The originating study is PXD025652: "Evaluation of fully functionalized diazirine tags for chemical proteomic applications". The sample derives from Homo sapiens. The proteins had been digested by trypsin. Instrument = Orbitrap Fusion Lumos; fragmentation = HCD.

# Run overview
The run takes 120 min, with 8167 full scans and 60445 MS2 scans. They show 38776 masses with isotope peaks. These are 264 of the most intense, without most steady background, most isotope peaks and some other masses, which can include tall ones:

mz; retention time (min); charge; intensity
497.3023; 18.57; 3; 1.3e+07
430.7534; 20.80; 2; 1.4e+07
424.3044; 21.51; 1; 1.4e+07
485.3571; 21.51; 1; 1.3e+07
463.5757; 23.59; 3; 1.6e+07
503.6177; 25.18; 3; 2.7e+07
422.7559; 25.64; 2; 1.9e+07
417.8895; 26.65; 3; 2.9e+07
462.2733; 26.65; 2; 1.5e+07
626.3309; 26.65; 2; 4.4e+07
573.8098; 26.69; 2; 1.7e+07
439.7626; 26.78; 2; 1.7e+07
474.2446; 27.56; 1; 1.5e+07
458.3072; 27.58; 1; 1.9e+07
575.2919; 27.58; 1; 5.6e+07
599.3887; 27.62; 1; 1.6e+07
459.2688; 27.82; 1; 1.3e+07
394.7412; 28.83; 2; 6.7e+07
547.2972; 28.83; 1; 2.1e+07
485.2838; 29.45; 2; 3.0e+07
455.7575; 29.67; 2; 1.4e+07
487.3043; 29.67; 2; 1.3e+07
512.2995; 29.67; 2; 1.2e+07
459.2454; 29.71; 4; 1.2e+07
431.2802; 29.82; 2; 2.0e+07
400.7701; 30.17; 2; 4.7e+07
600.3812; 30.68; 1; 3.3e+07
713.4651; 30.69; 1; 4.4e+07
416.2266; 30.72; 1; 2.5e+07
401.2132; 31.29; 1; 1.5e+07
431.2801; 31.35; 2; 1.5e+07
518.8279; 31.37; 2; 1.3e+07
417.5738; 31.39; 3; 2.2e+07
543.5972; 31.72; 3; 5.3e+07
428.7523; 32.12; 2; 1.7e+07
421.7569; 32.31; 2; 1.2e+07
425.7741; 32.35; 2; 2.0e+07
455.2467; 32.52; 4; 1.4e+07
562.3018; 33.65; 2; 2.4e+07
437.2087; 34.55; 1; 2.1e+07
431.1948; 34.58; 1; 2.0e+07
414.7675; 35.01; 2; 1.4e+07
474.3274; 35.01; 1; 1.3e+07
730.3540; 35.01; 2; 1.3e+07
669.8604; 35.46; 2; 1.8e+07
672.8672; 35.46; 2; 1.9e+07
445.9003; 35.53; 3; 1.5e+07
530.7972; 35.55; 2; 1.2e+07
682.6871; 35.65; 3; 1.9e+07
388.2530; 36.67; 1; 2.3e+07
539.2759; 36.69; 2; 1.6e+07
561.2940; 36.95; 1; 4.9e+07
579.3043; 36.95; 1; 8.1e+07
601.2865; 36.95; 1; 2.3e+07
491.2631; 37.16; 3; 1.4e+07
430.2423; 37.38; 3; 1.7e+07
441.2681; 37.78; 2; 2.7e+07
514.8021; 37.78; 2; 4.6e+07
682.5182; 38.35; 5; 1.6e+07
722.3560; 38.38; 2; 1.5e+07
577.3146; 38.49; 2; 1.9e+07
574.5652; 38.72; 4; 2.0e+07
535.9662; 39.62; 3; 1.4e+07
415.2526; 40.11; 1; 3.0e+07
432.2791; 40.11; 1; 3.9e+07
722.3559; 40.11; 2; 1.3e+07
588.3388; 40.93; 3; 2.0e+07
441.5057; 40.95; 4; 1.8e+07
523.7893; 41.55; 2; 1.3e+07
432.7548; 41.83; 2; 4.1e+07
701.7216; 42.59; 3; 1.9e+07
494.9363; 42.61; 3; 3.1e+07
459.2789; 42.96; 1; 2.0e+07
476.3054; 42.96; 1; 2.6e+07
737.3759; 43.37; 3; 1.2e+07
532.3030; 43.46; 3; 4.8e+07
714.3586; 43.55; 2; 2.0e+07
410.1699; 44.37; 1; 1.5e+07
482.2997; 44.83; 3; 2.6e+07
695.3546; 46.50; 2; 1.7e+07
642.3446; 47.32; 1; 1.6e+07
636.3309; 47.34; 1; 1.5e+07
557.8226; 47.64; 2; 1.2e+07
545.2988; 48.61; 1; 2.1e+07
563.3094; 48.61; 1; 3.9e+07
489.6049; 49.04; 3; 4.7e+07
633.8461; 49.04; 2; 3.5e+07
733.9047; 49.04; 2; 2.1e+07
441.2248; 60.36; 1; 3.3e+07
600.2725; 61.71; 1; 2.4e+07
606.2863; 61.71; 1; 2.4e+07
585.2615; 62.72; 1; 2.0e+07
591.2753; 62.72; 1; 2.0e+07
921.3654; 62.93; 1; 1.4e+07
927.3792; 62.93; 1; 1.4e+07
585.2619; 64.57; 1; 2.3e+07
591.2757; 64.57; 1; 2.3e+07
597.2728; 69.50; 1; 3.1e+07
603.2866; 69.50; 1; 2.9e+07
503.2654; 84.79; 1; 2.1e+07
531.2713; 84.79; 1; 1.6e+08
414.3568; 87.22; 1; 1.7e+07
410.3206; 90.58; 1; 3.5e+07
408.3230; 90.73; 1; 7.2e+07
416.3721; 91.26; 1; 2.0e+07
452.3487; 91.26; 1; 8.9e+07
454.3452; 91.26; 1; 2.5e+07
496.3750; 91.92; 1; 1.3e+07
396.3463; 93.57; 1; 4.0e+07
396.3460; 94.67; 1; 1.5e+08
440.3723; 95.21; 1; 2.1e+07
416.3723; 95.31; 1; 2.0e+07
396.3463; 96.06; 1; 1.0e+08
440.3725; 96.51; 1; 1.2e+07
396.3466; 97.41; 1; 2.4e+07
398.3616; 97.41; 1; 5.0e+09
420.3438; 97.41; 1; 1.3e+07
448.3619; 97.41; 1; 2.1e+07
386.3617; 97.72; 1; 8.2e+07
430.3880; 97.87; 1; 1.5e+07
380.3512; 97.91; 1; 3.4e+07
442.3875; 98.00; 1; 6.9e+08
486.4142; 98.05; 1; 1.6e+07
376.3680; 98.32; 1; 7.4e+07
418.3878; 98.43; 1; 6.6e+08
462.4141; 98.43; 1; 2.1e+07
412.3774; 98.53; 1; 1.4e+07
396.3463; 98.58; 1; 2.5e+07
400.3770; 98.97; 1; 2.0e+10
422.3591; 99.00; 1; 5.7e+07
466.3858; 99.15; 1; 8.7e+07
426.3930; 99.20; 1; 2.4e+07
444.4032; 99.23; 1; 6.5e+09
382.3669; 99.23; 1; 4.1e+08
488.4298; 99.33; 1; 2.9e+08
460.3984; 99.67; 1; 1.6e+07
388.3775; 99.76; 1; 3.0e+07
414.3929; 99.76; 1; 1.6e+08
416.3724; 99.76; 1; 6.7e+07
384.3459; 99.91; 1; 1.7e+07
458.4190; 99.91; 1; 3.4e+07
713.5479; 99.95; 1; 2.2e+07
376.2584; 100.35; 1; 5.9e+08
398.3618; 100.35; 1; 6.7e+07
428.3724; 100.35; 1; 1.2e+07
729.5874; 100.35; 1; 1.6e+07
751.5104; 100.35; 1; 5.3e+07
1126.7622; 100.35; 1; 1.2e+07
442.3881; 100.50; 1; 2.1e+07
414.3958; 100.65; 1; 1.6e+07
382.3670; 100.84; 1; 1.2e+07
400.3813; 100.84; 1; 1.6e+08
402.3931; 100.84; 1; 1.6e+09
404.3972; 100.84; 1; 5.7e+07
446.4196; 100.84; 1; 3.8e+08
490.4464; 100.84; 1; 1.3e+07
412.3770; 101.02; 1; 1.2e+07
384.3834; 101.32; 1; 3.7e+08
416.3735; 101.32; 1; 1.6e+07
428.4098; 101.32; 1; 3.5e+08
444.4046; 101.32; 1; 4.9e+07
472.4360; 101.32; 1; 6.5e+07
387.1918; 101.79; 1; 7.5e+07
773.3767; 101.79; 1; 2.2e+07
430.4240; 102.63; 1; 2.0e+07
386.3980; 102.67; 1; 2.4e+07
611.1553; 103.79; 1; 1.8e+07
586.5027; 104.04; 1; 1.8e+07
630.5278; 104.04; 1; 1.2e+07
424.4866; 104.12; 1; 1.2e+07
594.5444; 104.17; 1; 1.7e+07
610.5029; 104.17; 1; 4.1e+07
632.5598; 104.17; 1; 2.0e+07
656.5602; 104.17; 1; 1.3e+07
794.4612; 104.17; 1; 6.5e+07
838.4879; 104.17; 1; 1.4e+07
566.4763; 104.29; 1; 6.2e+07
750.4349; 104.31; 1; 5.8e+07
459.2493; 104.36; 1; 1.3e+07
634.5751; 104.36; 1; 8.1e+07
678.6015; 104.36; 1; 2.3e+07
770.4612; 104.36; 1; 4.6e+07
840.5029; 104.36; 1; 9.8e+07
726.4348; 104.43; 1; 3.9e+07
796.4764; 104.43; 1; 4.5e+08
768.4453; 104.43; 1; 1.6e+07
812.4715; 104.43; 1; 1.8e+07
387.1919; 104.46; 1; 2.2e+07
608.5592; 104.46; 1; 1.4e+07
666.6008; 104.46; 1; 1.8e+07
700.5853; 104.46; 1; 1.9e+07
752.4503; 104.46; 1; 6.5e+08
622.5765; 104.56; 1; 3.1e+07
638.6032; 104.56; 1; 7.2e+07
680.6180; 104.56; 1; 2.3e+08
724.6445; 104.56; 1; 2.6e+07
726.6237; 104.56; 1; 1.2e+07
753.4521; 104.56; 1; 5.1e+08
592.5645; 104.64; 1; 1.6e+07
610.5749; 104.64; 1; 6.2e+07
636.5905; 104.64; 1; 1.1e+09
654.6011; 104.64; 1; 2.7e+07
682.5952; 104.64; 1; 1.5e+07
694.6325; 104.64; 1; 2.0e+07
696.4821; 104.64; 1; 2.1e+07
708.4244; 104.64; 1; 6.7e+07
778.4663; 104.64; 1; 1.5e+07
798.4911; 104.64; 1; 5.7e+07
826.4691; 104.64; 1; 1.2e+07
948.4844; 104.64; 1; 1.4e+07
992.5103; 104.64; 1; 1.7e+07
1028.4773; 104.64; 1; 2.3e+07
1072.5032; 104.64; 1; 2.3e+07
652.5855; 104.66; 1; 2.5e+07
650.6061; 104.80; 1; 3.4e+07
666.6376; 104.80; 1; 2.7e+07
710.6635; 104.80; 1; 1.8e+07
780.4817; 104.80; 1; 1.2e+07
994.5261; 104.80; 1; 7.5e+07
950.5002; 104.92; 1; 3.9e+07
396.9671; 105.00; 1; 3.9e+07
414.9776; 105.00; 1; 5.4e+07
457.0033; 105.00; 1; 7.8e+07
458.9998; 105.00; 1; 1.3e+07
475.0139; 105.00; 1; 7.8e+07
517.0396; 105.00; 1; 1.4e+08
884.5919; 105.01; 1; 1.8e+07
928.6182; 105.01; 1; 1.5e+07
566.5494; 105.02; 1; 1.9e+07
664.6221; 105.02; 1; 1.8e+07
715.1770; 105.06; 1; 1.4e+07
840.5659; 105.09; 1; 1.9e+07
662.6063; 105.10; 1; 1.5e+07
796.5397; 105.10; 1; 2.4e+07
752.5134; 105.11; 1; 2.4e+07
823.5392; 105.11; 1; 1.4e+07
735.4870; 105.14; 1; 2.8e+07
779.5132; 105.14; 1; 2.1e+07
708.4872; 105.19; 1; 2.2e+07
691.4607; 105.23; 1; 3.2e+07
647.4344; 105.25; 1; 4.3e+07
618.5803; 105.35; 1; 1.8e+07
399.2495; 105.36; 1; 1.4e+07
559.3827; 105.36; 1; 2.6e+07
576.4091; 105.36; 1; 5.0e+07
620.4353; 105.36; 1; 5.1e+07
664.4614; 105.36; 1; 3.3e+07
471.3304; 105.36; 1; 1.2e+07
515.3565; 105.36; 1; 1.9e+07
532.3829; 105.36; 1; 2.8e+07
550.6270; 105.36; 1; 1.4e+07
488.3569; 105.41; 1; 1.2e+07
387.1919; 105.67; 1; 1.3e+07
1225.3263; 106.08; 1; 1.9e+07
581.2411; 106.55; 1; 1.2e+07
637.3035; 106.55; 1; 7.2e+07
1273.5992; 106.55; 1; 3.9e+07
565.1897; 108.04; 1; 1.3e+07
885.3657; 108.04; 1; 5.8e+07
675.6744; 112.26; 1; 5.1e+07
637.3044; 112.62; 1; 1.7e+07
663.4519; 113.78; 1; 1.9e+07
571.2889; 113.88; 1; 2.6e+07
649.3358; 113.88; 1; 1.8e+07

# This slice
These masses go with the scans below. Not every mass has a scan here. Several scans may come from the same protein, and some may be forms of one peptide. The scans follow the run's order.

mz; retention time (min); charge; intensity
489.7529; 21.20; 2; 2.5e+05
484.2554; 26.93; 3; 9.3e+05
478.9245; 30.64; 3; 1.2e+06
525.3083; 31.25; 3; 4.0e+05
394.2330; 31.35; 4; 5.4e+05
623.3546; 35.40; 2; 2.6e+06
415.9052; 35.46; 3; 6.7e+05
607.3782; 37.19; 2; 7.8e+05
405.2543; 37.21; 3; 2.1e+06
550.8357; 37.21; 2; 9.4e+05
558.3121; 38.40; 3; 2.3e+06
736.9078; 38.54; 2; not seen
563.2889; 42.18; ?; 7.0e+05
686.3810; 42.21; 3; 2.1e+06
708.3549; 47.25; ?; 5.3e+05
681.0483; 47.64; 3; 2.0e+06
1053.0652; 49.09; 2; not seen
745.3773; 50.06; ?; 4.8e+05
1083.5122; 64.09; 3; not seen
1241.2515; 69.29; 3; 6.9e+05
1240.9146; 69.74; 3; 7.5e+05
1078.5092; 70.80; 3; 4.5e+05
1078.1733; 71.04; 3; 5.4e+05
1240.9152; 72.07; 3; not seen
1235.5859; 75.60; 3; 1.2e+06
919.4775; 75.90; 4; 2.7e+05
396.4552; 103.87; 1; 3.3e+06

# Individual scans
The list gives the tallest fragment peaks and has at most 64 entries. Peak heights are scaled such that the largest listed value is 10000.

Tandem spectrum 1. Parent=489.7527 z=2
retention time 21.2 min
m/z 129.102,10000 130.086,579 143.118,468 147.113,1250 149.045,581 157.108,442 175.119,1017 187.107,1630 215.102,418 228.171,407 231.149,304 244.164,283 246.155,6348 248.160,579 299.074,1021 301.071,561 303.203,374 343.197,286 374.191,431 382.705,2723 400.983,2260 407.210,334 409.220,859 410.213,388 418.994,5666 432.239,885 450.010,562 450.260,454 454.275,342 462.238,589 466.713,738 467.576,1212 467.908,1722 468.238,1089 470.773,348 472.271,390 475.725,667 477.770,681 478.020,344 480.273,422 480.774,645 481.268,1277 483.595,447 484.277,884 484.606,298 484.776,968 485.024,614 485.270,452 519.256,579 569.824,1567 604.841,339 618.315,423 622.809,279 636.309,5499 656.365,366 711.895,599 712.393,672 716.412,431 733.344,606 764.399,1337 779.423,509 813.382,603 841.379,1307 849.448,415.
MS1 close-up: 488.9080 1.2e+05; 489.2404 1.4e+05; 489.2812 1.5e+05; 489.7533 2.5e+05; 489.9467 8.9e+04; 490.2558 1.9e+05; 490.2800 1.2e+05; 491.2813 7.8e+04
First choice: DVKFGADAR
Match probability: 99%
Protein: 60 kDa heat shock protein, mitochondrial (HSPD1, P10809)
Fragment matches: 175.119 y1 | 246.155 y2 | 636.309 y6 | 764.399 y7 | 382.705 y7++ | 432.239 y8++ | 215.102 b2 | 343.197 b3 | 733.344 b7 | 157.108 y1-H2O | 374.191 y7-NH3++ | 187.107 a2

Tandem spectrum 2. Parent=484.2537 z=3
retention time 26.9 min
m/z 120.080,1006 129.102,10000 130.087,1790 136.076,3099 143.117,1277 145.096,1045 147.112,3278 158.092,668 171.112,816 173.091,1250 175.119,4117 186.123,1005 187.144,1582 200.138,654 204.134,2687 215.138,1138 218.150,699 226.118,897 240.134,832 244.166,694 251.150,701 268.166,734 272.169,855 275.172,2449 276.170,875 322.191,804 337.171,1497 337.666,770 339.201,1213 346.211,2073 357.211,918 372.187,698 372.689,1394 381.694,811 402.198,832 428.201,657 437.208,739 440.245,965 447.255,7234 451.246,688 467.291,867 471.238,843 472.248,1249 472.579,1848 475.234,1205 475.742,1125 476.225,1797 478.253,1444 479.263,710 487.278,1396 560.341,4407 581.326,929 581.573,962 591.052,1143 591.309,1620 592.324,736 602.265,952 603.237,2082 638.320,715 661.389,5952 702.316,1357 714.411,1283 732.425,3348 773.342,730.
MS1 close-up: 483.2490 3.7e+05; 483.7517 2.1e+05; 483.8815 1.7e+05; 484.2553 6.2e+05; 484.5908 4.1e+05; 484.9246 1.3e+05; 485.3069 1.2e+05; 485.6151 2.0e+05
First choice: QM[Oxidation]KSEVATLTAAGK
Match probability: 99%
Protein: ATP synthase F(1) complex subunit gamma, mitochondrial (ATP5F1C, P36542)
Fragment matches: 147.112 y1 | 204.134 y2 | 275.172 y3 | 346.211 y4 | 447.255 y5 | 560.341 y6 | 661.389 y7 | 732.425 y8 | 129.102 y1-H2O | 130.087 y1-NH3 | 186.123 y2-H2O | 322.191 y7-H2O++ | 714.411 y8-H2O | 602.265 b5-H2O | 603.237 b5-NH3 | 702.316 b6-NH3 | 773.342 b7-NH3 | 437.208 b8-H2O++ | 478.253 precursor-H2O+++ | 143.117 int. VA-CO | 145.096 int. AT-CO | 171.112 int. VA | 173.091 int. AT | 187.144 int. TL-CO | 215.138 int. TL | 357.211 int. LTAA

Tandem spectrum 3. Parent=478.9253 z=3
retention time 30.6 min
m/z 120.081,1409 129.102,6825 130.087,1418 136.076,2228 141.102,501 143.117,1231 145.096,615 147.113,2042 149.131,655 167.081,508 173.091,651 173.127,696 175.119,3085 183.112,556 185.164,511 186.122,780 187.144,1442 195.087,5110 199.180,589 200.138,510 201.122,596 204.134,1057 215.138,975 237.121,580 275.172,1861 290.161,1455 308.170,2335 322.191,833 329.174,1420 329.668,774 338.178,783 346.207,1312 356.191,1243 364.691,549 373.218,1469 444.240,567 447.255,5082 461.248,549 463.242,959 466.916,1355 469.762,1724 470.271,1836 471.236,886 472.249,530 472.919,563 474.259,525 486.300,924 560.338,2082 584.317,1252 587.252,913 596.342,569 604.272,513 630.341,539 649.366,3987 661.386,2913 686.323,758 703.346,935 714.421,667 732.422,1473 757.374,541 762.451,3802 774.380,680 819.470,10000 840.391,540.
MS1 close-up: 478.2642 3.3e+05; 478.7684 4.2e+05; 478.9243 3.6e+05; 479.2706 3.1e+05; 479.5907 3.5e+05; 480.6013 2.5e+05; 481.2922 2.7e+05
Relative to scan 2, this peptide measures about 15.99 Da lighter. Recurring here: scan 2's y1, y2, y3, y4, y5, y6, y7 and y8.
First choice: QMKSEVATLTAAGK
Match probability: 99%
Protein: ATP synthase F(1) complex subunit gamma, mitochondrial (ATP5F1C, P36542)
Fragment matches: 147.113 y1 | 204.134 y2 | 275.172 y3 | 346.207 y4 | 447.255 y5 | 560.338 y6 | 661.386 y7 | 732.422 y8 | 604.272 b5 | 703.346 b6 | 774.380 b7 | 129.102 y1-H2O | 130.087 y1-NH3 | 186.122 y2-H2O | 322.191 y7-H2O++ | 587.252 b5-NH3 | 686.323 b6-NH3 | 472.919 precursor-H2O+++
Probably mixed in: HGLYLPTR, 2+, precursor 478.77. Ions: 175.119 y1 | 195.087 b2 | 308.170 b3 | 373.218 y3 | 471.236 b4 | 486.300 y4 | 584.317 b5 | 649.366 y5 | 762.451 y6 | 819.470 y7

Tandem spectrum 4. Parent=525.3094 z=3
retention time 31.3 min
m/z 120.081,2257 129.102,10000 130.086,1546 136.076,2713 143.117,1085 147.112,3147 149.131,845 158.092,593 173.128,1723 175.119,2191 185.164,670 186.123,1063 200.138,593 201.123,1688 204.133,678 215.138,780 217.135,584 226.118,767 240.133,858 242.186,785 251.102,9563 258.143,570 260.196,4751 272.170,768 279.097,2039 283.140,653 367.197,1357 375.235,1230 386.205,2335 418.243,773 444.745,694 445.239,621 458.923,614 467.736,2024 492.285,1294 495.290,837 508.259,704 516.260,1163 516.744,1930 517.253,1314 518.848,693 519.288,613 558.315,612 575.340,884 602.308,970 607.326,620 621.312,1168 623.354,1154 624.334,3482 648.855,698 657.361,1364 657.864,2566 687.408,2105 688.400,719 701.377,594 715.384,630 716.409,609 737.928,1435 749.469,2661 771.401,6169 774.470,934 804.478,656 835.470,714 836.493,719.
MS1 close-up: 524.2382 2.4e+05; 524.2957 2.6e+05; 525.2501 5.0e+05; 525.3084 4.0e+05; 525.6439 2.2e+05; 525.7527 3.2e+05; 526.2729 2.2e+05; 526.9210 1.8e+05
First choice: VTKDGVTVAKSIDLK
Match probability: 99%
Protein: 60 kDa heat shock protein, mitochondrial (HSPD1, P10809)
Fragment matches: 147.112 y1 | 260.196 y2 | 575.340 y5 | 774.470 y7 | 623.354 y12++ | 687.408 y13++ | 737.928 y14++ | 492.285 y14+++ | 201.123 b2 | 701.377 b7 | 657.864 b13++ | 129.102 y1-H2O | 130.086 y1-NH3 | 242.186 y2-H2O | 558.315 y5-NH3 | 648.855 b13-H2O++ | 173.128 a2 | 240.133 int. GVT-H2O | 258.143 int. GVT
Probably mixed in: DYFEKYGK, 2+, precursor 525.25. Ions: 204.133 y2 | 279.097 b2 | 367.197 y3 | 495.290 y4 | 624.334 y5 | 771.401 y6

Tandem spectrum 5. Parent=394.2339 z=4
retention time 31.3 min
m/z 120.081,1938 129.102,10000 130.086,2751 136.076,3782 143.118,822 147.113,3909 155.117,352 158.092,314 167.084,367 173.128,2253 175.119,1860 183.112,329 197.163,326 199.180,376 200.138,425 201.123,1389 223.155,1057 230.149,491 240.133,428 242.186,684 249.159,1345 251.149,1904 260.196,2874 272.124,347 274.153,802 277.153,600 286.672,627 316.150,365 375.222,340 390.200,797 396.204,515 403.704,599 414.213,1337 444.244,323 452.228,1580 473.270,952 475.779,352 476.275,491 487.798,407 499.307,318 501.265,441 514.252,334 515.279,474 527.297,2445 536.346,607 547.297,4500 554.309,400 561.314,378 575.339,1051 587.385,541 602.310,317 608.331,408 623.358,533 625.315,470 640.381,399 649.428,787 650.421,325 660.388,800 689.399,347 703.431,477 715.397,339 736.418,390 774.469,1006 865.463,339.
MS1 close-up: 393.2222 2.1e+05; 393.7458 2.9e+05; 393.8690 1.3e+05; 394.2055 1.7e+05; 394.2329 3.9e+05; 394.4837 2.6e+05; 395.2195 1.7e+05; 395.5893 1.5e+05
The same neutral mass as scan 4, in a different charge state and at about the same time. Shared peaks include scan 4's b2, y1, y2, y5, y7 and y12++.
First choice: VTKDGVTVAKSIDLK
Match probability: 99%
Protein: 60 kDa heat shock protein, mitochondrial (HSPD1, P10809)
Fragment matches: 147.113 y1 | 260.196 y2 | 375.222 y3 | 575.339 y5 | 703.431 y6 | 774.469 y7 | 487.798 y9++ | 623.358 y12++ | 201.123 b2 | 444.244 b4 | 501.265 b5 | 129.102 y1-H2O | 130.086 y1-NH3 | 242.186 y2-H2O | 183.112 b2-H2O | 173.128 a2 | 473.270 a5 | 272.124 int. DGV | 316.150 int. SID

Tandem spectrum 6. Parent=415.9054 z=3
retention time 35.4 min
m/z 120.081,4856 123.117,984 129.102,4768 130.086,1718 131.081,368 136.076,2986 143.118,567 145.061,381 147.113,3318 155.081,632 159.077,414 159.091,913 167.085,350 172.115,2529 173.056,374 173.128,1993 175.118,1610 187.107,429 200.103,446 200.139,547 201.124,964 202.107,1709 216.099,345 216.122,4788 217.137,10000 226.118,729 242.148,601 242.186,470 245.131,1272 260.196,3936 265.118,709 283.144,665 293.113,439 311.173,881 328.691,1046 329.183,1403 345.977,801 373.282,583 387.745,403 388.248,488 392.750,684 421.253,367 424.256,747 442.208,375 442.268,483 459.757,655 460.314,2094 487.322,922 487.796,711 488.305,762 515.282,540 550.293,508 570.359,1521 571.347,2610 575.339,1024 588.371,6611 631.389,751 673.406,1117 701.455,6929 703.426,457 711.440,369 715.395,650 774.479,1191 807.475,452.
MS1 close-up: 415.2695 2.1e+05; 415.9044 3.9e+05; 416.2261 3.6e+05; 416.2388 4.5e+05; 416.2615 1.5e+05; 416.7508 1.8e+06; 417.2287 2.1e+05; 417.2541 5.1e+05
Compared with scan 4, this peptide measures about 328.21 Da lighter. Recurring here: scan 4's y1, y2, y5 and y7.
First choice: DGVTVAKSIDLK
Match probability: 99%
Protein: 60 kDa heat shock protein, mitochondrial (HSPD1, P10809)
Fragment matches: 147.113 y1 | 260.196 y2 | 488.305 y4 | 575.339 y5 | 703.426 y6 | 774.479 y7 | 387.745 y7++ | 487.796 y9++ | 173.056 b2 | 550.293 b11++ | 129.102 y1-H2O | 130.086 y1-NH3 | 242.186 y2-H2O | 145.061 a2

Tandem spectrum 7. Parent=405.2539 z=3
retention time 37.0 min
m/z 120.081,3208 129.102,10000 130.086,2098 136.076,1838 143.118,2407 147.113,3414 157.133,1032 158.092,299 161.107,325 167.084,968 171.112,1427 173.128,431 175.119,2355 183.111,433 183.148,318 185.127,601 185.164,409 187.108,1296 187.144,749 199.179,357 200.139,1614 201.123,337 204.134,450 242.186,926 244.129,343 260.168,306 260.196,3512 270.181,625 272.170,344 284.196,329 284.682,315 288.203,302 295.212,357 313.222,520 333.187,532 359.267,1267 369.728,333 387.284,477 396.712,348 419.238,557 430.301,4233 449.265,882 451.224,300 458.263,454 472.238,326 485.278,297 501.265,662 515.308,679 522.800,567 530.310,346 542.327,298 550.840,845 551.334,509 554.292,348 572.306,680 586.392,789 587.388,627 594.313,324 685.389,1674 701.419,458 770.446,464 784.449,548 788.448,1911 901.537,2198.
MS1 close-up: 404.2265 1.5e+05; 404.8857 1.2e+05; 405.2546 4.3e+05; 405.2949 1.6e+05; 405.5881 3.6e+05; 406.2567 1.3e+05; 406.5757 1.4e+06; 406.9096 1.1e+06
First choice: LAKLSDGVAVLK
Match probability: 99%
Protein: 60 kDa heat shock protein, mitochondrial (HSPD1, P10809)
Fragment matches: 147.113 y1 | 260.196 y2 | 359.267 y3 | 430.301 y4 | 586.392 y6 | 701.419 y7 | 788.448 y8 | 901.537 y9 | 550.840 y11++ | 185.127 b2 | 313.222 b3 | 685.389 b7 | 784.449 b8 | 129.102 y1-H2O | 130.086 y1-NH3 | 242.186 y2-H2O | 770.446 y8-H2O | 542.327 y11-NH3++ | 295.212 b3-H2O | 419.238 b9-H2O++ | 157.133 a2 | 270.181 int. VAV | 284.196 int. AVL

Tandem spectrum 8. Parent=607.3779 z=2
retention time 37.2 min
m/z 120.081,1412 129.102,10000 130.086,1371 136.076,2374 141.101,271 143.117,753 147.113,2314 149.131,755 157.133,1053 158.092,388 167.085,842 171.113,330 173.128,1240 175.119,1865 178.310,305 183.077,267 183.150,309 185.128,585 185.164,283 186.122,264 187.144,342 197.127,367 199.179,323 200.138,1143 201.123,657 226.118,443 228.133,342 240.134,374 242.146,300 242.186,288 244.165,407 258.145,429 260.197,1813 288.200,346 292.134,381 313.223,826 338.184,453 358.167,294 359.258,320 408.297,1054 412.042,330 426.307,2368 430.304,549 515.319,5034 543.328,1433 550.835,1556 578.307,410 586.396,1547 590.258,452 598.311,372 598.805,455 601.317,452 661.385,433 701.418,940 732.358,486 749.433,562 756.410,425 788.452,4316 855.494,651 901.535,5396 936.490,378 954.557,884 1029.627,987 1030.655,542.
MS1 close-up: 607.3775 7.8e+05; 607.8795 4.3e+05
The same neutral mass as scan 7, at another charge and at about the same time. Shared peaks include scan 7's y1, y2, y4, y6, y7, y8, y9 and y11++.
First choice: LAKLSDGVAVLK
Match probability: 99%
Protein: 60 kDa heat shock protein, mitochondrial (HSPD1, P10809)
Fragment matches: 147.113 y1 | 260.197 y2 | 430.304 y4 | 586.396 y6 | 701.418 y7 | 788.452 y8 | 901.535 y9 | 1029.627 y10 | 515.319 y10++ | 550.835 y11++ | 185.128 b2 | 313.223 b3 | 426.307 b4 | 855.494 b9 | 954.557 b10 | 129.102 y1-H2O | 130.086 y1-NH3 | 242.186 y2-H2O | 408.297 b4-H2O | 157.133 a2 | 143.117 int. VA-CO | 171.113 int. VA | 173.128 int. LS-CO | 200.138 int. AK | 201.123 int. LS | 228.133 int. GVA

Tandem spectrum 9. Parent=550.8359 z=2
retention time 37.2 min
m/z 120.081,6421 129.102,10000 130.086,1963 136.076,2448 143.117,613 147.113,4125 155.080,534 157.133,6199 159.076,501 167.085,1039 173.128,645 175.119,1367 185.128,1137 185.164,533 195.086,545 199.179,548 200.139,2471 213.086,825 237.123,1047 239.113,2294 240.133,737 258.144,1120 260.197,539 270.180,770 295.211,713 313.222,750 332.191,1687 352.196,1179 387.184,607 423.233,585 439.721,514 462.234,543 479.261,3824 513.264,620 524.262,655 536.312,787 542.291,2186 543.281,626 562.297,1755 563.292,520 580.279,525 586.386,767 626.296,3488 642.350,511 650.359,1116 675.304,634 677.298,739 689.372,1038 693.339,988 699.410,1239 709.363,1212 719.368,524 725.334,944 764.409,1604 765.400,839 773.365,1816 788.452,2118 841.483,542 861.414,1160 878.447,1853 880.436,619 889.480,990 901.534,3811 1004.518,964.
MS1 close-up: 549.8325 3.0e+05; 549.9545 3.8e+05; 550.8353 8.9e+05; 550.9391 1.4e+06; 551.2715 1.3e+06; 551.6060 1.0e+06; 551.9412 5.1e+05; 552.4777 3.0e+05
Relative to scan 7, the neutral mass is about 113.08 Da lighter. The two peak together, so the shorter may have broken off the longer in the ion source. The peaks in common include scan 7's y1, y2, y6, y8 and y9. Shifted by that mass: that scan's b3 to 200.139 (b2 here).
First choice: AKLSDGVAVLK
Match probability: 99%
Protein: 60 kDa heat shock protein, mitochondrial (HSPD1, P10809)
Fragment matches: 147.113 y1 | 260.197 y2 | 586.386 y6 | 788.452 y8 | 901.534 y9 | 200.139 b2 | 313.222 b3 | 258.144 b5++ | 841.483 b9 | 129.102 y1-H2O | 130.086 y1-NH3 | 295.211 b3-H2O

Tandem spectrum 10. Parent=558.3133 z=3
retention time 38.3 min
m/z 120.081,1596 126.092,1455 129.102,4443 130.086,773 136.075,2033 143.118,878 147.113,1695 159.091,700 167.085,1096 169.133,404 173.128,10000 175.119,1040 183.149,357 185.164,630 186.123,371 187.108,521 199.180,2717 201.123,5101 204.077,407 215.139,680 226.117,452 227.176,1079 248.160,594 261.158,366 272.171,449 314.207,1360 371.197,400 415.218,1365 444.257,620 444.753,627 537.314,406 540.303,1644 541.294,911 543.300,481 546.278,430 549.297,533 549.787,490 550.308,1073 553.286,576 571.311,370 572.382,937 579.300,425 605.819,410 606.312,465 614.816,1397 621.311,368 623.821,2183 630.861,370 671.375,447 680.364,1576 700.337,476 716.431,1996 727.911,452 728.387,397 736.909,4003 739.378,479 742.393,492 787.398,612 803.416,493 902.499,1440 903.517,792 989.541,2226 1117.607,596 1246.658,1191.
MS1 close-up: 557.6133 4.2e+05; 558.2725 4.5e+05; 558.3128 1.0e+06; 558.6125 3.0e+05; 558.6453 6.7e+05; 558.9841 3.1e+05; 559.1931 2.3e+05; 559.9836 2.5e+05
First choice: TVIIEQSWGSPKVTK
Match probability: 99%
Protein: 60 kDa heat shock protein, mitochondrial (HSPD1, P10809)
Fragment matches: 147.113 y1 | 248.160 y2 | 572.382 y5 | 716.431 y7 | 902.499 y8 | 989.541 y9 | 1117.607 y10 | 1246.658 y11 | 623.821 y11++ | 680.364 y12++ | 736.909 y13++ | 201.123 b2 | 314.207 b3 | 129.102 y1-H2O | 130.086 y1-NH3 | 550.308 y10-H2O++ | 614.816 y11-H2O++ | 727.911 y13-H2O++ | 728.387 y13-NH3++ | 173.128 a2 | 199.180 int. II-CO | 227.176 int. II | 159.091 imm W

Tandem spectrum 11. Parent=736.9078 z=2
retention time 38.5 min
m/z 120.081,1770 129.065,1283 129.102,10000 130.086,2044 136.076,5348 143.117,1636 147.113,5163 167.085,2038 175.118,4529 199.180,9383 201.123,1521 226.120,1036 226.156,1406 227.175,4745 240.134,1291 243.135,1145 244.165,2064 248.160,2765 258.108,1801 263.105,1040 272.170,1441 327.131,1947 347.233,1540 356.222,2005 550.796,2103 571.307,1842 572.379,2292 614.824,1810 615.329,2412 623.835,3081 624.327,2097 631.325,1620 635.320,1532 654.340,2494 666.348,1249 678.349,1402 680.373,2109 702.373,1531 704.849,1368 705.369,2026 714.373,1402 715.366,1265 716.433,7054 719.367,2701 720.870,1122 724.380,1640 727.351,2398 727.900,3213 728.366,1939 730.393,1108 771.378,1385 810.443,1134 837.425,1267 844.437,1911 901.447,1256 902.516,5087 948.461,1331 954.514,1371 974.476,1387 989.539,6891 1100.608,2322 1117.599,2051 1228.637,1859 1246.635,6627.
Against scan 10, the neutral mass is about 200.12 Da lighter. The peaks in common include scan 10's y5, y7, y8, y9, y10, y11, y11++ and y12++.
First choice: IIEQSWGSPKVTK
Match probability: 99%
Protein: 60 kDa heat shock protein, mitochondrial (HSPD1, P10809)
Fragment matches: 147.113 y1 | 248.160 y2 | 347.233 y3 | 572.379 y5 | 716.433 y7 | 902.516 y8 | 989.539 y9 | 1117.599 y10 | 1246.635 y11 | 623.835 y11++ | 680.373 y12++ | 227.175 b2 | 356.222 b3 | 571.307 b5 | 901.447 b8 | 129.102 y1-H2O | 130.086 y1-NH3 | 550.796 y10-NH3++ | 1228.637 y11-H2O | 614.824 y11-H2O++ | 199.180 a2 | 727.900 precursor-H2O++ | 201.123 int. VT | 226.156 int. PK | 243.135 int. IE | 258.108 int. EQ | 615.329 y11-H2O++ iso1

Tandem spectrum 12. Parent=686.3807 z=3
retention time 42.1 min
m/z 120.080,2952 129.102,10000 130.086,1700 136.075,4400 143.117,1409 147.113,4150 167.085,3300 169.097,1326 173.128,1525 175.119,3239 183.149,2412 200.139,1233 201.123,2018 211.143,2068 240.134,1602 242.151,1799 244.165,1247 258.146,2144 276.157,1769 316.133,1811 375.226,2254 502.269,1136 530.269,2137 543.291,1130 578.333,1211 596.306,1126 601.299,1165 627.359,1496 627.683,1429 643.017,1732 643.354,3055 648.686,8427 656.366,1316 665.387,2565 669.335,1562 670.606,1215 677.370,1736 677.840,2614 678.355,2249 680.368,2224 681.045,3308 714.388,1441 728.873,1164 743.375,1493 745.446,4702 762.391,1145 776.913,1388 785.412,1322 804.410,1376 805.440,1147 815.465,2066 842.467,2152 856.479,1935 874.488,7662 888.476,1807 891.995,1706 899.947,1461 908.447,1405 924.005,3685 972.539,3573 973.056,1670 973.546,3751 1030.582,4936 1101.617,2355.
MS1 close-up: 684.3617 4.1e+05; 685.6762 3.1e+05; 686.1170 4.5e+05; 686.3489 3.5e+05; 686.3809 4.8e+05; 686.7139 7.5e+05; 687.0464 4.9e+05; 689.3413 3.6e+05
First choice: IPAM[Oxidation]TIAKNAGVEGSLIVEK
Match probability: 99%
Protein: 60 kDa heat shock protein, mitochondrial (HSPD1, P10809)
Fragment matches: 147.113 y1 | 276.157 y2 | 375.226 y3 | 745.446 y7 | 874.488 y8 | 973.546 y9 | 1030.582 y10 | 1101.617 y11 | 888.476 y17++ | 924.005 y18++ | 972.539 y19++ | 648.686 y19+++ | 211.143 b2 | 530.269 b5 | 643.354 b6 | 714.388 b7 | 842.467 b8 | 728.873 b15++ | 785.412 b16++ | 129.102 y1-H2O | 130.086 y1-NH3 | 258.146 y2-H2O | 856.479 y8-H2O | 776.913 b16-NH3++ | 183.149 a2 | 502.269 a5 | 680.368 precursor-H2O+++ | 169.097 int. PA | 173.128 int. SL-CO | 200.139 int. AK | 201.123 int. SL | 316.133 int. PAM[Oxidation] | 601.299 int. PAM[Oxidation]TIA

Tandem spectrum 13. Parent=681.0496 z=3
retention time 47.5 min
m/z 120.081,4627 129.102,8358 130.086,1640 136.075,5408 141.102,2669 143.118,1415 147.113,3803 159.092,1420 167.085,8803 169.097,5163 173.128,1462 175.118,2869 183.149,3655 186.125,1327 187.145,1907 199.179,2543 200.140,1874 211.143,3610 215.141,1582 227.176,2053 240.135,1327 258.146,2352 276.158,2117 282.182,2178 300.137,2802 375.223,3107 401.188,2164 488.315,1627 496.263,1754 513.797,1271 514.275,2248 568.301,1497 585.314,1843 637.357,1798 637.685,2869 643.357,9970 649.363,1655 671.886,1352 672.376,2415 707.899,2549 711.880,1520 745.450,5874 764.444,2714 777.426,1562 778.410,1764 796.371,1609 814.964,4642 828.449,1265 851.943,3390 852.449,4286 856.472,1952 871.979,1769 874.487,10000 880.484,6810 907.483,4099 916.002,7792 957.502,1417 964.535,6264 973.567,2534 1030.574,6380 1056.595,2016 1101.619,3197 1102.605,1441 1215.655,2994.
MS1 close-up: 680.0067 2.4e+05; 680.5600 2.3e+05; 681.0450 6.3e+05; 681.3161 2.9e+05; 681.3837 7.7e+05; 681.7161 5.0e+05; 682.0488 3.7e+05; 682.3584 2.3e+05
Relative to scan 12, the neutral mass is about 15.99 Da lighter. Shared peaks include scan 12's y1, y2, y3, y7, y8, y9, y10 and y11. Moved by the same mass, divided by the ion's charge: scan 12's b5 to 514.275, b16++ to 777.426, y17++ to 880.484, y18++ to 916.002, y19++ to 964.535.
First choice: IPAMTIAKNAGVEGSLIVEK
Match probability: 99%
Protein: 60 kDa heat shock protein, mitochondrial (HSPD1, P10809)
Fragment matches: 147.113 y1 | 276.158 y2 | 375.223 y3 | 488.315 y4 | 745.450 y7 | 874.487 y8 | 973.567 y9 | 1030.574 y10 | 1101.619 y11 | 1215.655 y12 | 672.376 y13++ | 707.899 y14++ | 764.444 y15++ | 814.964 y16++ | 880.484 y17++ | 916.002 y18++ | 964.535 y19++ | 643.357 y19+++ | 211.143 b2 | 282.182 b3 | 514.275 b5 | 777.426 b16++ | 129.102 y1-H2O | 130.086 y1-NH3 | 258.146 y2-H2O | 856.472 y8-H2O | 871.979 y17-NH3++ | 907.483 y18-NH3++ | 496.263 b5-H2O | 711.880 b15-H2O++ | 183.149 a2 | 141.102 int. PA-CO | 169.097 int. PA | 187.145 int. TI-CO | 199.179 int. LI-CO | 200.140 int. AK | 215.141 int. TI | 227.176 int. LI | 300.137 int. PAM | 401.188 int. PAMT

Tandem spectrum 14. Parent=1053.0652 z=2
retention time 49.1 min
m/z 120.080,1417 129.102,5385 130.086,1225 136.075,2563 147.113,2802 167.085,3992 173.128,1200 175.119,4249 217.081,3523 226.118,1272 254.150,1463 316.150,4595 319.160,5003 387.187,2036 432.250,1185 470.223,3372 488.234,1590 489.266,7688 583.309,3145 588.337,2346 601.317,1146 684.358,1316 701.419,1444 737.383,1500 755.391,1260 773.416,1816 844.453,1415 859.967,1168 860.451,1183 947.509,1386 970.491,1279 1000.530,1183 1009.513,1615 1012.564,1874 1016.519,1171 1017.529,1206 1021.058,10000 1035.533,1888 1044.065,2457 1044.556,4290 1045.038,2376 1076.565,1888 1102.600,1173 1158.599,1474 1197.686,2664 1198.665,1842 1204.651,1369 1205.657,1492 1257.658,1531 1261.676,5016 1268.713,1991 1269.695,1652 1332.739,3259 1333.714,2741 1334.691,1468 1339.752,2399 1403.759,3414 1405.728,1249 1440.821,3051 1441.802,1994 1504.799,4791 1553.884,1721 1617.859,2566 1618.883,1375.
First choice: SEVATLTAAGKEVM[Oxidation]LVGIGDK
Match probability: 99%
Protein: ATP synthase F(1) complex subunit gamma, mitochondrial (ATP5F1C, P36542)
Fragment matches: 147.113 y1 | 319.160 y3 | 432.250 y4 | 489.266 y5 | 588.337 y6 | 701.419 y7 | 947.509 y9 | 1076.565 y10 | 1204.651 y11 | 1261.676 y12 | 1332.739 y13 | 1403.759 y14 | 1504.799 y15 | 1617.859 y16 | 859.967 y17++ | 217.081 b2 | 316.150 b3 | 387.187 b4 | 488.234 b5 | 601.317 b6 | 844.453 b9 | 1158.599 b12 | 1257.658 b13 | 129.102 y1-H2O | 130.086 y1-NH3 | 1012.564 y10-CH4SO | 1197.686 y12-CH4SO | 1268.713 y13-CH4SO | 1339.752 y14-CH4SO | 1553.884 y16-CH4SO | 1000.530 y20-H2O++ | 470.223 b5-H2O | 583.309 b6-H2O | 684.358 b7-H2O | 755.391 b8-H2O | 1021.058 precursor-CH4SO++ | 1044.065 precursor-H2O++ | 1044.556 precursor-NH3++ | 1205.657 y11 iso1

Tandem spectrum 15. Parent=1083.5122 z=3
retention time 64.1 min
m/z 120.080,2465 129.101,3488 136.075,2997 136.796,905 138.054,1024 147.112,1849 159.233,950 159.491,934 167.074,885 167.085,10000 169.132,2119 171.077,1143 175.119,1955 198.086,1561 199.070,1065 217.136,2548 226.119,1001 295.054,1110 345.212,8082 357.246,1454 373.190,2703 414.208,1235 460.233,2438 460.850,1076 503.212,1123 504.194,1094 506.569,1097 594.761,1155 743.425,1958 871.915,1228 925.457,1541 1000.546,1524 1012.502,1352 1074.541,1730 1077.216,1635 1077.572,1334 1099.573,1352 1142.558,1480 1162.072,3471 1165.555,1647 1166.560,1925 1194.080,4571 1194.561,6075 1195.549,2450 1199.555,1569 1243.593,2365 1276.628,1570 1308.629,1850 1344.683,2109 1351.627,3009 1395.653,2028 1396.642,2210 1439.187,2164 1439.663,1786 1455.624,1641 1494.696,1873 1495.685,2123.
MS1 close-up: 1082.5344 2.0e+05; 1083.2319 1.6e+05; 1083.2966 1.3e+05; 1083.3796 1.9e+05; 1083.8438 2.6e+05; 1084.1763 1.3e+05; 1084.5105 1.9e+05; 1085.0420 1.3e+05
First choice: IMQSSSEVGYDAMAGDFVNM[Oxidation]VEKGIIDPTK
Match probability: 75%
Runners-up: IMQSSSEVGYDAM[Oxidation]AGDFVNMVEKGIIDPTK, 15%
The fragments leave the site open.
Protein: 60 kDa heat shock protein, mitochondrial (HSPD1, P10809)
Fragment matches for the leading candidate: 147.112 y1 | 345.212 y3 | 460.233 y4 | 743.425 y7 | 1000.546 y9 | 925.457 y17++ | 1165.555 y21++ | 1194.080 y22++ | 1243.593 y23++ | 1351.627 y25++ | 373.190 b3 | 129.101 y1-H2O | 217.136 a2 | 120.080 imm F | 136.075 imm Y

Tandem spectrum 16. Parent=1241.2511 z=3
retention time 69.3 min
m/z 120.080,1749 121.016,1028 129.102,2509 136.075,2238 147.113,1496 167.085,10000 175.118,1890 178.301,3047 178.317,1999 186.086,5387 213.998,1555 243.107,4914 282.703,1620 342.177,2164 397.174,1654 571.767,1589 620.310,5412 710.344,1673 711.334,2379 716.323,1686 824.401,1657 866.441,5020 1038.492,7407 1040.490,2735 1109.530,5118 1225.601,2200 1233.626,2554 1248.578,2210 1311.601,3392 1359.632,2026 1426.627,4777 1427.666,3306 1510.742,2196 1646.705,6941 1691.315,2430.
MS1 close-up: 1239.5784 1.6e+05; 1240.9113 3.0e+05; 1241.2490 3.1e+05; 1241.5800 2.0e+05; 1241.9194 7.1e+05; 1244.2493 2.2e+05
First choice: NAGVEGSLIVEKIM[Oxidation]QSSSEVGYDAMAGDFVNMVEK isolated at M+1
Match probability: 90%
Protein: 60 kDa heat shock protein, mitochondrial (HSPD1, P10809)
Fragment matches: 147.113 y1 | 620.310 y5 | 866.441 y7 | 1038.492 y9 | 1109.530 y10 | 1311.601 y12 | 1426.627 y13 | 1646.705 y15 | 186.086 b2 | 243.107 b3 | 342.177 b4 | 129.102 y1-H2O | 710.344 b8-H2O | 711.334 b8-NH3 | 824.401 b9-NH3 | 120.080 imm F | 136.075 imm Y

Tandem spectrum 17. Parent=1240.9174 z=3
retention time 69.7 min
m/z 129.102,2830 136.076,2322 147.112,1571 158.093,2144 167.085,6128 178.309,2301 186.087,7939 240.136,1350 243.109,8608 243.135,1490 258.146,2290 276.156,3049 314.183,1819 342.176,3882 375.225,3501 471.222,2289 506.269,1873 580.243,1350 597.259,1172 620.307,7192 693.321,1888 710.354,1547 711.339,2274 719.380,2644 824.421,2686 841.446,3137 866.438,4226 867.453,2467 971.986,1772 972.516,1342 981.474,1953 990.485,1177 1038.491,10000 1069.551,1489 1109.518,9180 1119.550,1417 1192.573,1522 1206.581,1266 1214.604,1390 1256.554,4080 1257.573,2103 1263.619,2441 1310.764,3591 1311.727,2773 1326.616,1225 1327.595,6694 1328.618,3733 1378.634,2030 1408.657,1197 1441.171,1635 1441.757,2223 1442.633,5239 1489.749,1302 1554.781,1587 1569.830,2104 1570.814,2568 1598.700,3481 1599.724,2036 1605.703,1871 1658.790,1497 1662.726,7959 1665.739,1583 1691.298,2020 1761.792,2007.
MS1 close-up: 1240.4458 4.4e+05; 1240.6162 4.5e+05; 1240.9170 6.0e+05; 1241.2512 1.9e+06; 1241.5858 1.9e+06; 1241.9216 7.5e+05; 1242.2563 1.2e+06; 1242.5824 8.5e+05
First choice: NAGVEGSLIVEKIMQSSSEVGYDAM[Oxidation]AGDFVNMVEK
Match probability: 99%
Protein: 60 kDa heat shock protein, mitochondrial (HSPD1, P10809)
Fragment matches: 147.112 y1 | 276.156 y2 | 375.225 y3 | 506.269 y4 | 620.307 y5 | 719.380 y6 | 866.438 y7 | 981.474 y8 | 1038.491 y9 | 1109.518 y10 | 1256.554 y11 | 1327.595 y12 | 1442.633 y13 | 1605.703 y14 | 1662.726 y15 | 1761.792 y16 | 1326.616 y24++ | 186.087 b2 | 243.109 b3 | 342.176 b4 | 471.222 b5 | 841.446 b9 | 1069.551 b11 | 1441.757 b14 | 1569.830 b15 | 129.102 y1-H2O | 258.146 y2-H2O | 1192.573 y11-CH4SO | 1378.634 y13-CH4SO | 597.259 b7-H2O | 710.354 b8-H2O | 711.339 b8-NH3 | 824.421 b9-NH3 | 971.986 b19-NH3++ | 1599.724 b31-NH3++ | 158.093 a2 | 314.183 a4 | 136.076 imm Y

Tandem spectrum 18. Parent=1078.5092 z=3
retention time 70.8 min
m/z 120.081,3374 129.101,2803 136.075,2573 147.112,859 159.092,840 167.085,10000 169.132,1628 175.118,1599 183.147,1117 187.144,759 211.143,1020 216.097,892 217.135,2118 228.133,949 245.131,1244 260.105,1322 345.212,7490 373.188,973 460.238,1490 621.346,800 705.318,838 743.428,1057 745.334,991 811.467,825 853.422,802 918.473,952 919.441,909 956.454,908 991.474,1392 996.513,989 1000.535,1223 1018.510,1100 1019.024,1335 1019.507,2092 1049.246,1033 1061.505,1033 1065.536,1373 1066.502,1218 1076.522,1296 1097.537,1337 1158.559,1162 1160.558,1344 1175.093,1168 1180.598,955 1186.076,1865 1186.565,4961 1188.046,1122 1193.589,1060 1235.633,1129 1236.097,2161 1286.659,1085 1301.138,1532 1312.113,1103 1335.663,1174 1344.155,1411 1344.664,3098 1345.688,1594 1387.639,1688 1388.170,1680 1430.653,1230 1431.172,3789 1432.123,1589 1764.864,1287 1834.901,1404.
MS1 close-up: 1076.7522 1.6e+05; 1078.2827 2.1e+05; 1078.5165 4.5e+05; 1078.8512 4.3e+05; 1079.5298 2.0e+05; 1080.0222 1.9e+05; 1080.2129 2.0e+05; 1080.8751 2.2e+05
First choice: IMQSSSEVGYDAMAGDFVN[Deamidated]MVEKGIIDPTK
Match probability: 85%
Protein: 60 kDa heat shock protein, mitochondrial (HSPD1, P10809)
Fragment matches: 147.112 y1 | 345.212 y3 | 460.238 y4 | 743.428 y7 | 1345.688 y12 | 1834.901 y17 | 1019.024 y19++ | 1076.522 y20++ | 1186.565 y22++ | 1236.097 y23++ | 1344.155 y25++ | 1431.172 y27++ | 245.131 b2 | 373.188 b3 | 1387.639 b26++ | 129.101 y1-H2O | 217.135 a2 | 260.105 int. MAG | 120.081 imm F | 136.075 imm Y | 1344.664 y25++ iso1

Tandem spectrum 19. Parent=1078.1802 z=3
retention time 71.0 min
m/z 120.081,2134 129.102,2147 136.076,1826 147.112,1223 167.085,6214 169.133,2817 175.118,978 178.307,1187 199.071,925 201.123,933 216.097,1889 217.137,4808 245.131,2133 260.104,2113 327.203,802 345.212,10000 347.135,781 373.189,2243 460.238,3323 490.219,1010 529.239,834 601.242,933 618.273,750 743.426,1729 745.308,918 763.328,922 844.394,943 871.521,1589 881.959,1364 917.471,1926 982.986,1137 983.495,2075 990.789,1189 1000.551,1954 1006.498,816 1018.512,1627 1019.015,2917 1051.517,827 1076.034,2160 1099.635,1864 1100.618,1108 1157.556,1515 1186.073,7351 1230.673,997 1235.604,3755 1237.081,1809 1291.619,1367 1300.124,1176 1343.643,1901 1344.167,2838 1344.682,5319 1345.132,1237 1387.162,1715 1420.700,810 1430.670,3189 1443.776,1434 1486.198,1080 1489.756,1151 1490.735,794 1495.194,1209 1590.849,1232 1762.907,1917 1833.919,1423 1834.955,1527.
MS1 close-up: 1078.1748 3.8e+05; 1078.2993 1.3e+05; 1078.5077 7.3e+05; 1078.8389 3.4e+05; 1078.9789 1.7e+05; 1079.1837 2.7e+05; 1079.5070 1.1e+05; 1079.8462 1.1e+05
Against scan 18, the neutral mass is about 0.99 Da lighter. Shared peaks include that scan's b2, b3, y1, y3, y4 and y7. Moved by the same mass, divided by the ion's charge: scan 18's b26++ to 1387.162, y17 to 1833.919, y19++ to 1018.512, y20++ to 1076.034, y22++ to 1186.073.
First choice: IMQSSSEVGYDAMAGDFVNMVEKGIIDPTK
Match probability: 99%
Protein: 60 kDa heat shock protein, mitochondrial (HSPD1, P10809)
Fragment matches: 147.112 y1 | 345.212 y3 | 460.238 y4 | 743.426 y7 | 871.521 y8 | 1000.551 y9 | 1099.635 y10 | 1230.673 y11 | 1443.776 y13 | 1590.849 y14 | 1762.907 y16 | 881.959 y16++ | 1833.919 y17 | 917.471 y17++ | 982.986 y18++ | 1018.512 y19++ | 1076.034 y20++ | 1157.556 y21++ | 1186.073 y22++ | 1235.604 y23++ | 1300.124 y24++ | 1343.643 y25++ | 1430.670 y27++ | 245.131 b2 | 373.189 b3 | 763.328 b7 | 1387.162 b26++ | 129.102 y1-H2O | 327.203 y3-H2O | 1291.619 y24-NH3++ | 1486.198 y28-NH3++ | 529.239 b5-H2O | 745.308 b7-H2O | 844.394 b8-H2O | 217.137 a2 | 216.097 int. QS | 260.104 int. MQ | 347.135 int. MQS | 120.081 imm F | 136.076 imm Y | 983.495 y18++ iso1 | 1019.015 y19++ iso1

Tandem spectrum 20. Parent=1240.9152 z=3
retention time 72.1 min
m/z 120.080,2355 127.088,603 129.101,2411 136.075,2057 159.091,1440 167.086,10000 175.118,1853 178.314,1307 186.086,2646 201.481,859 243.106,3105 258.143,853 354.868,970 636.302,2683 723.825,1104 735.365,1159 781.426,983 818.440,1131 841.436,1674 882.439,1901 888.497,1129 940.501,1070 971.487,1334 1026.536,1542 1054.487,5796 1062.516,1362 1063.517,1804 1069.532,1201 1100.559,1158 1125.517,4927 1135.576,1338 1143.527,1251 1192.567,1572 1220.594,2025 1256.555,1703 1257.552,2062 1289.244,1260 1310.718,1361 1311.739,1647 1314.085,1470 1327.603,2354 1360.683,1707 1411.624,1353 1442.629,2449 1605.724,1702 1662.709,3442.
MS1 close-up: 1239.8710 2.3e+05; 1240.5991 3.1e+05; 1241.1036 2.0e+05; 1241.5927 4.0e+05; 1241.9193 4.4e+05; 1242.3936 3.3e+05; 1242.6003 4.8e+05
The same precursor as scan 17, but 2 min later. A modification may sit on another residue here, which would move the fragments between the two sites. Recurring here: scan 17's b3, b9, b11, y11, y12, y13, y14 and y15.
First choice: NAGVEGSLIVEKIMQSSSEVGYDAMAGDFVNM[Oxidation]VEK
Match probability: 90%
Protein: 60 kDa heat shock protein, mitochondrial (HSPD1, P10809)
Fragment matches: 636.302 y5 | 735.365 y6 | 882.439 y7 | 1054.487 y9 | 1125.517 y10 | 1256.555 y11 | 1327.603 y12 | 1442.629 y13 | 1605.724 y14 | 1662.709 y15 | 186.086 b2 | 243.106 b3 | 841.436 b9 | 940.501 b10 | 1069.532 b11 | 1310.718 b13 | 129.101 y1-H2O | 258.143 y2-H2O | 818.440 y7-CH4SO | 1192.567 y11-CH4SO | 971.487 b19-H2O++ | 1411.624 b28-NH3++ | 120.080 imm F | 136.075 imm Y | 1257.552 y11 iso1

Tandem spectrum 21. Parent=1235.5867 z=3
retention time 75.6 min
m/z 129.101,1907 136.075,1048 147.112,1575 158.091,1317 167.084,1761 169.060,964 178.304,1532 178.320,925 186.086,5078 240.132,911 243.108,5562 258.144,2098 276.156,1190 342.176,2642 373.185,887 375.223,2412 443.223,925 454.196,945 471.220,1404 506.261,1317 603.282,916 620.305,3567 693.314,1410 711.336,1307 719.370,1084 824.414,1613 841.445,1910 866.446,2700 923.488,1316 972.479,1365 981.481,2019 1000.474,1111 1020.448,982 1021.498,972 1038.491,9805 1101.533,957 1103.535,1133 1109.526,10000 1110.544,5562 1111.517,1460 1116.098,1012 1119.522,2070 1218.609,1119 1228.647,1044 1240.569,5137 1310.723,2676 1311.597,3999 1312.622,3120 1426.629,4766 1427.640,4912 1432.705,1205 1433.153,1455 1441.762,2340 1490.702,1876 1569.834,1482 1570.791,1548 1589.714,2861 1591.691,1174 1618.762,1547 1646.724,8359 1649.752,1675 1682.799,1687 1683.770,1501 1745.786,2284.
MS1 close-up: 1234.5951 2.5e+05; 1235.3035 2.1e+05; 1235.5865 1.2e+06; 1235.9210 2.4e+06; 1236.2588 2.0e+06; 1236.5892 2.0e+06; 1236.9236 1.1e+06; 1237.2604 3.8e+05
Compared with scan 20, the neutral mass is about 15.99 Da lighter. Shared peaks include that scan's b2, b3, b9 and b13. Moved by the same mass: that scan's y5 to 620.305, y6 to 719.370, y7 to 866.446, y9 to 1038.491, y10 to 1109.526.
First choice: NAGVEGSLIVEKIMQSSSEVGYDAMAGDFVNMVEK
Match probability: 99%
Protein: 60 kDa heat shock protein, mitochondrial (HSPD1, P10809)
Fragment matches: 147.112 y1 | 276.156 y2 | 375.223 y3 | 506.261 y4 | 620.305 y5 | 719.370 y6 | 866.446 y7 | 981.481 y8 | 1038.491 y9 | 1109.526 y10 | 1240.569 y11 | 1311.597 y12 | 1426.629 y13 | 1589.714 y14 | 1646.724 y15 | 1745.786 y16 | 186.086 b2 | 243.108 b3 | 342.176 b4 | 471.220 b5 | 841.445 b9 | 1310.723 b13 | 1441.762 b14 | 1569.834 b15 | 129.101 y1-H2O | 258.144 y2-H2O | 603.282 y5-NH3 | 169.060 b2-NH3 | 454.196 b5-NH3 | 711.336 b8-NH3 | 824.414 b9-NH3 | 923.488 b10-NH3 | 1021.498 b20-NH3++ | 158.091 a2 | 443.223 a5 | 136.075 imm Y | 1427.640 y13 iso1

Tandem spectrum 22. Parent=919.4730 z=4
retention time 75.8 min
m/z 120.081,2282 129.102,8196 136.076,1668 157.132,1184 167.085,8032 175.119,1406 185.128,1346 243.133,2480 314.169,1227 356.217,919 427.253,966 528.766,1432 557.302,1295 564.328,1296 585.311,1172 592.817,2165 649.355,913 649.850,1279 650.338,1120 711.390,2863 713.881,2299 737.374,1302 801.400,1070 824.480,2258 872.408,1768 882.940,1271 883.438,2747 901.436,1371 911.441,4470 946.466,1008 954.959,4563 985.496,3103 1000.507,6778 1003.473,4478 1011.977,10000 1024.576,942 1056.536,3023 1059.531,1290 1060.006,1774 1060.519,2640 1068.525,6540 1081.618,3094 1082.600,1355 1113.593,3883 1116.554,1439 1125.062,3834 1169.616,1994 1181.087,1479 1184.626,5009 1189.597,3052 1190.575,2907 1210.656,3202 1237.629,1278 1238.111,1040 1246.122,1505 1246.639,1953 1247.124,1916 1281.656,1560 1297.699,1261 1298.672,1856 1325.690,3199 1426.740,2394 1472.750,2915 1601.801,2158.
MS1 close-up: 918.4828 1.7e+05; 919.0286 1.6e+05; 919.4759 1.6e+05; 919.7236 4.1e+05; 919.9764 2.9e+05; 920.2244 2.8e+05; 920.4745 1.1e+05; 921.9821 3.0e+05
First choice: KPPTFGDASVIALELLNSGYEFDEGSIIFNKFR
Match probability: 99%
Protein: ATP synthase F(1) complex subunit gamma, mitochondrial (ATP5F1C, P36542)
Fragment matches: 175.119 y1 | 564.328 y4 | 711.390 y5 | 824.480 y6 | 1024.576 y8 | 1081.618 y9 | 1210.656 y10 | 1325.690 y11 | 1472.750 y12 | 1601.801 y13 | 801.400 y13++ | 882.940 y14++ | 911.441 y15++ | 954.959 y16++ | 1011.977 y17++ | 1068.525 y18++ | 1125.062 y19++ | 1189.597 y20++ | 1246.122 y21++ | 1281.656 y22++ | 901.436 b9 | 1000.507 b10 | 1113.593 b11 | 557.302 b11++ | 1184.626 b12 | 592.817 b12++ | 1297.699 b13 | 649.355 b13++ | 1426.740 b14 | 713.881 b14++ | 1003.473 y17-NH3++ | 1059.531 y18-H2O++ | 1060.006 y18-NH3++ | 1116.554 y19-NH3++ | 1181.087 y20-NH3++ | 1237.629 y21-NH3++ | 883.438 b9-H2O | 157.132 int. IA-CO | 185.128 int. IA | 243.133 int. LE | 314.169 int. ALE | 356.217 int. LEL | 427.253 int. IALE | 120.081 imm F | 136.076 imm Y | 649.850 b13++ iso1

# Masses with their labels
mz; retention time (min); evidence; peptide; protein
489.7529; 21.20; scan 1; DVKFGADAR; HSPD1
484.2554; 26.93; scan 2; QM[Oxidation]KSEVATLTAAGK; ATP5F1C
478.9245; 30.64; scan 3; QMKSEVATLTAAGK; ATP5F1C
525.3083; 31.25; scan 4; VTKDGVTVAKSIDLK; HSPD1
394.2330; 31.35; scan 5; VTKDGVTVAKSIDLK; HSPD1
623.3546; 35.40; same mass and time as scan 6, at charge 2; DGVTVAKSIDLK; HSPD1
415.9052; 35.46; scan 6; DGVTVAKSIDLK; HSPD1
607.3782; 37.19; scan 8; LAKLSDGVAVLK; HSPD1
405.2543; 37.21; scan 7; LAKLSDGVAVLK; HSPD1
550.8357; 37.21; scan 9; AKLSDGVAVLK; HSPD1
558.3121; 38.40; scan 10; TVIIEQSWGSPKVTK; HSPD1
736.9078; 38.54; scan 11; IIEQSWGSPKVTK; HSPD1
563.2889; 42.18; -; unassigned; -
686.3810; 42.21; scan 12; IPAM[Oxidation]TIAKNAGVEGSLIVEK; HSPD1
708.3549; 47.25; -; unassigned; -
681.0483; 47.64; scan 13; IPAMTIAKNAGVEGSLIVEK; HSPD1
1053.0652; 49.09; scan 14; SEVATLTAAGKEVM[Oxidation]LVGIGDK; ATP5F1C
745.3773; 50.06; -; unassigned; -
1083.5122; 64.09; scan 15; IMQSSSEVGYDAMAGDFVNM[Oxidation]VEKGIIDPTK (site uncertain); HSPD1
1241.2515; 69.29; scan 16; NAGVEGSLIVEKIM[Oxidation]QSSSEVGYDAMAGDFVNMVEK isolated at M+1; HSPD1
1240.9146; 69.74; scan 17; NAGVEGSLIVEKIMQSSSEVGYDAM[Oxidation]AGDFVNMVEK; HSPD1
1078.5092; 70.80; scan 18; IMQSSSEVGYDAMAGDFVN[Deamidated]MVEKGIIDPTK; HSPD1
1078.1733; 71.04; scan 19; IMQSSSEVGYDAMAGDFVNMVEKGIIDPTK; HSPD1
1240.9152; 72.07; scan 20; NAGVEGSLIVEKIMQSSSEVGYDAMAGDFVNM[Oxidation]VEK; HSPD1
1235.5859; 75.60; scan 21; NAGVEGSLIVEKIMQSSSEVGYDAMAGDFVNMVEK; HSPD1
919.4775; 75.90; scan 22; KPPTFGDASVIALELLNSGYEFDEGSIIFNKFR; ATP5F1C
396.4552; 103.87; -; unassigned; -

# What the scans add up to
- Scans 1, 4, 5, 6, 7, 8, 9, 10, 11, 12, 13, 15, 16, 17, 18, 19, 20 and 21: 10 peptides of 60 kDa heat shock protein, mitochondrial (HSPD1, P10809). These scans cover residues 29-37, 61-87, 394-405 and 474-523 of its 573 residues.
- Scans 2, 3, 14 and 22: 3 peptides of ATP synthase F(1) complex subunit gamma, mitochondrial (ATP5F1C, P36542). These scans cover residues 113-136 and 159-191 of its 298 residues.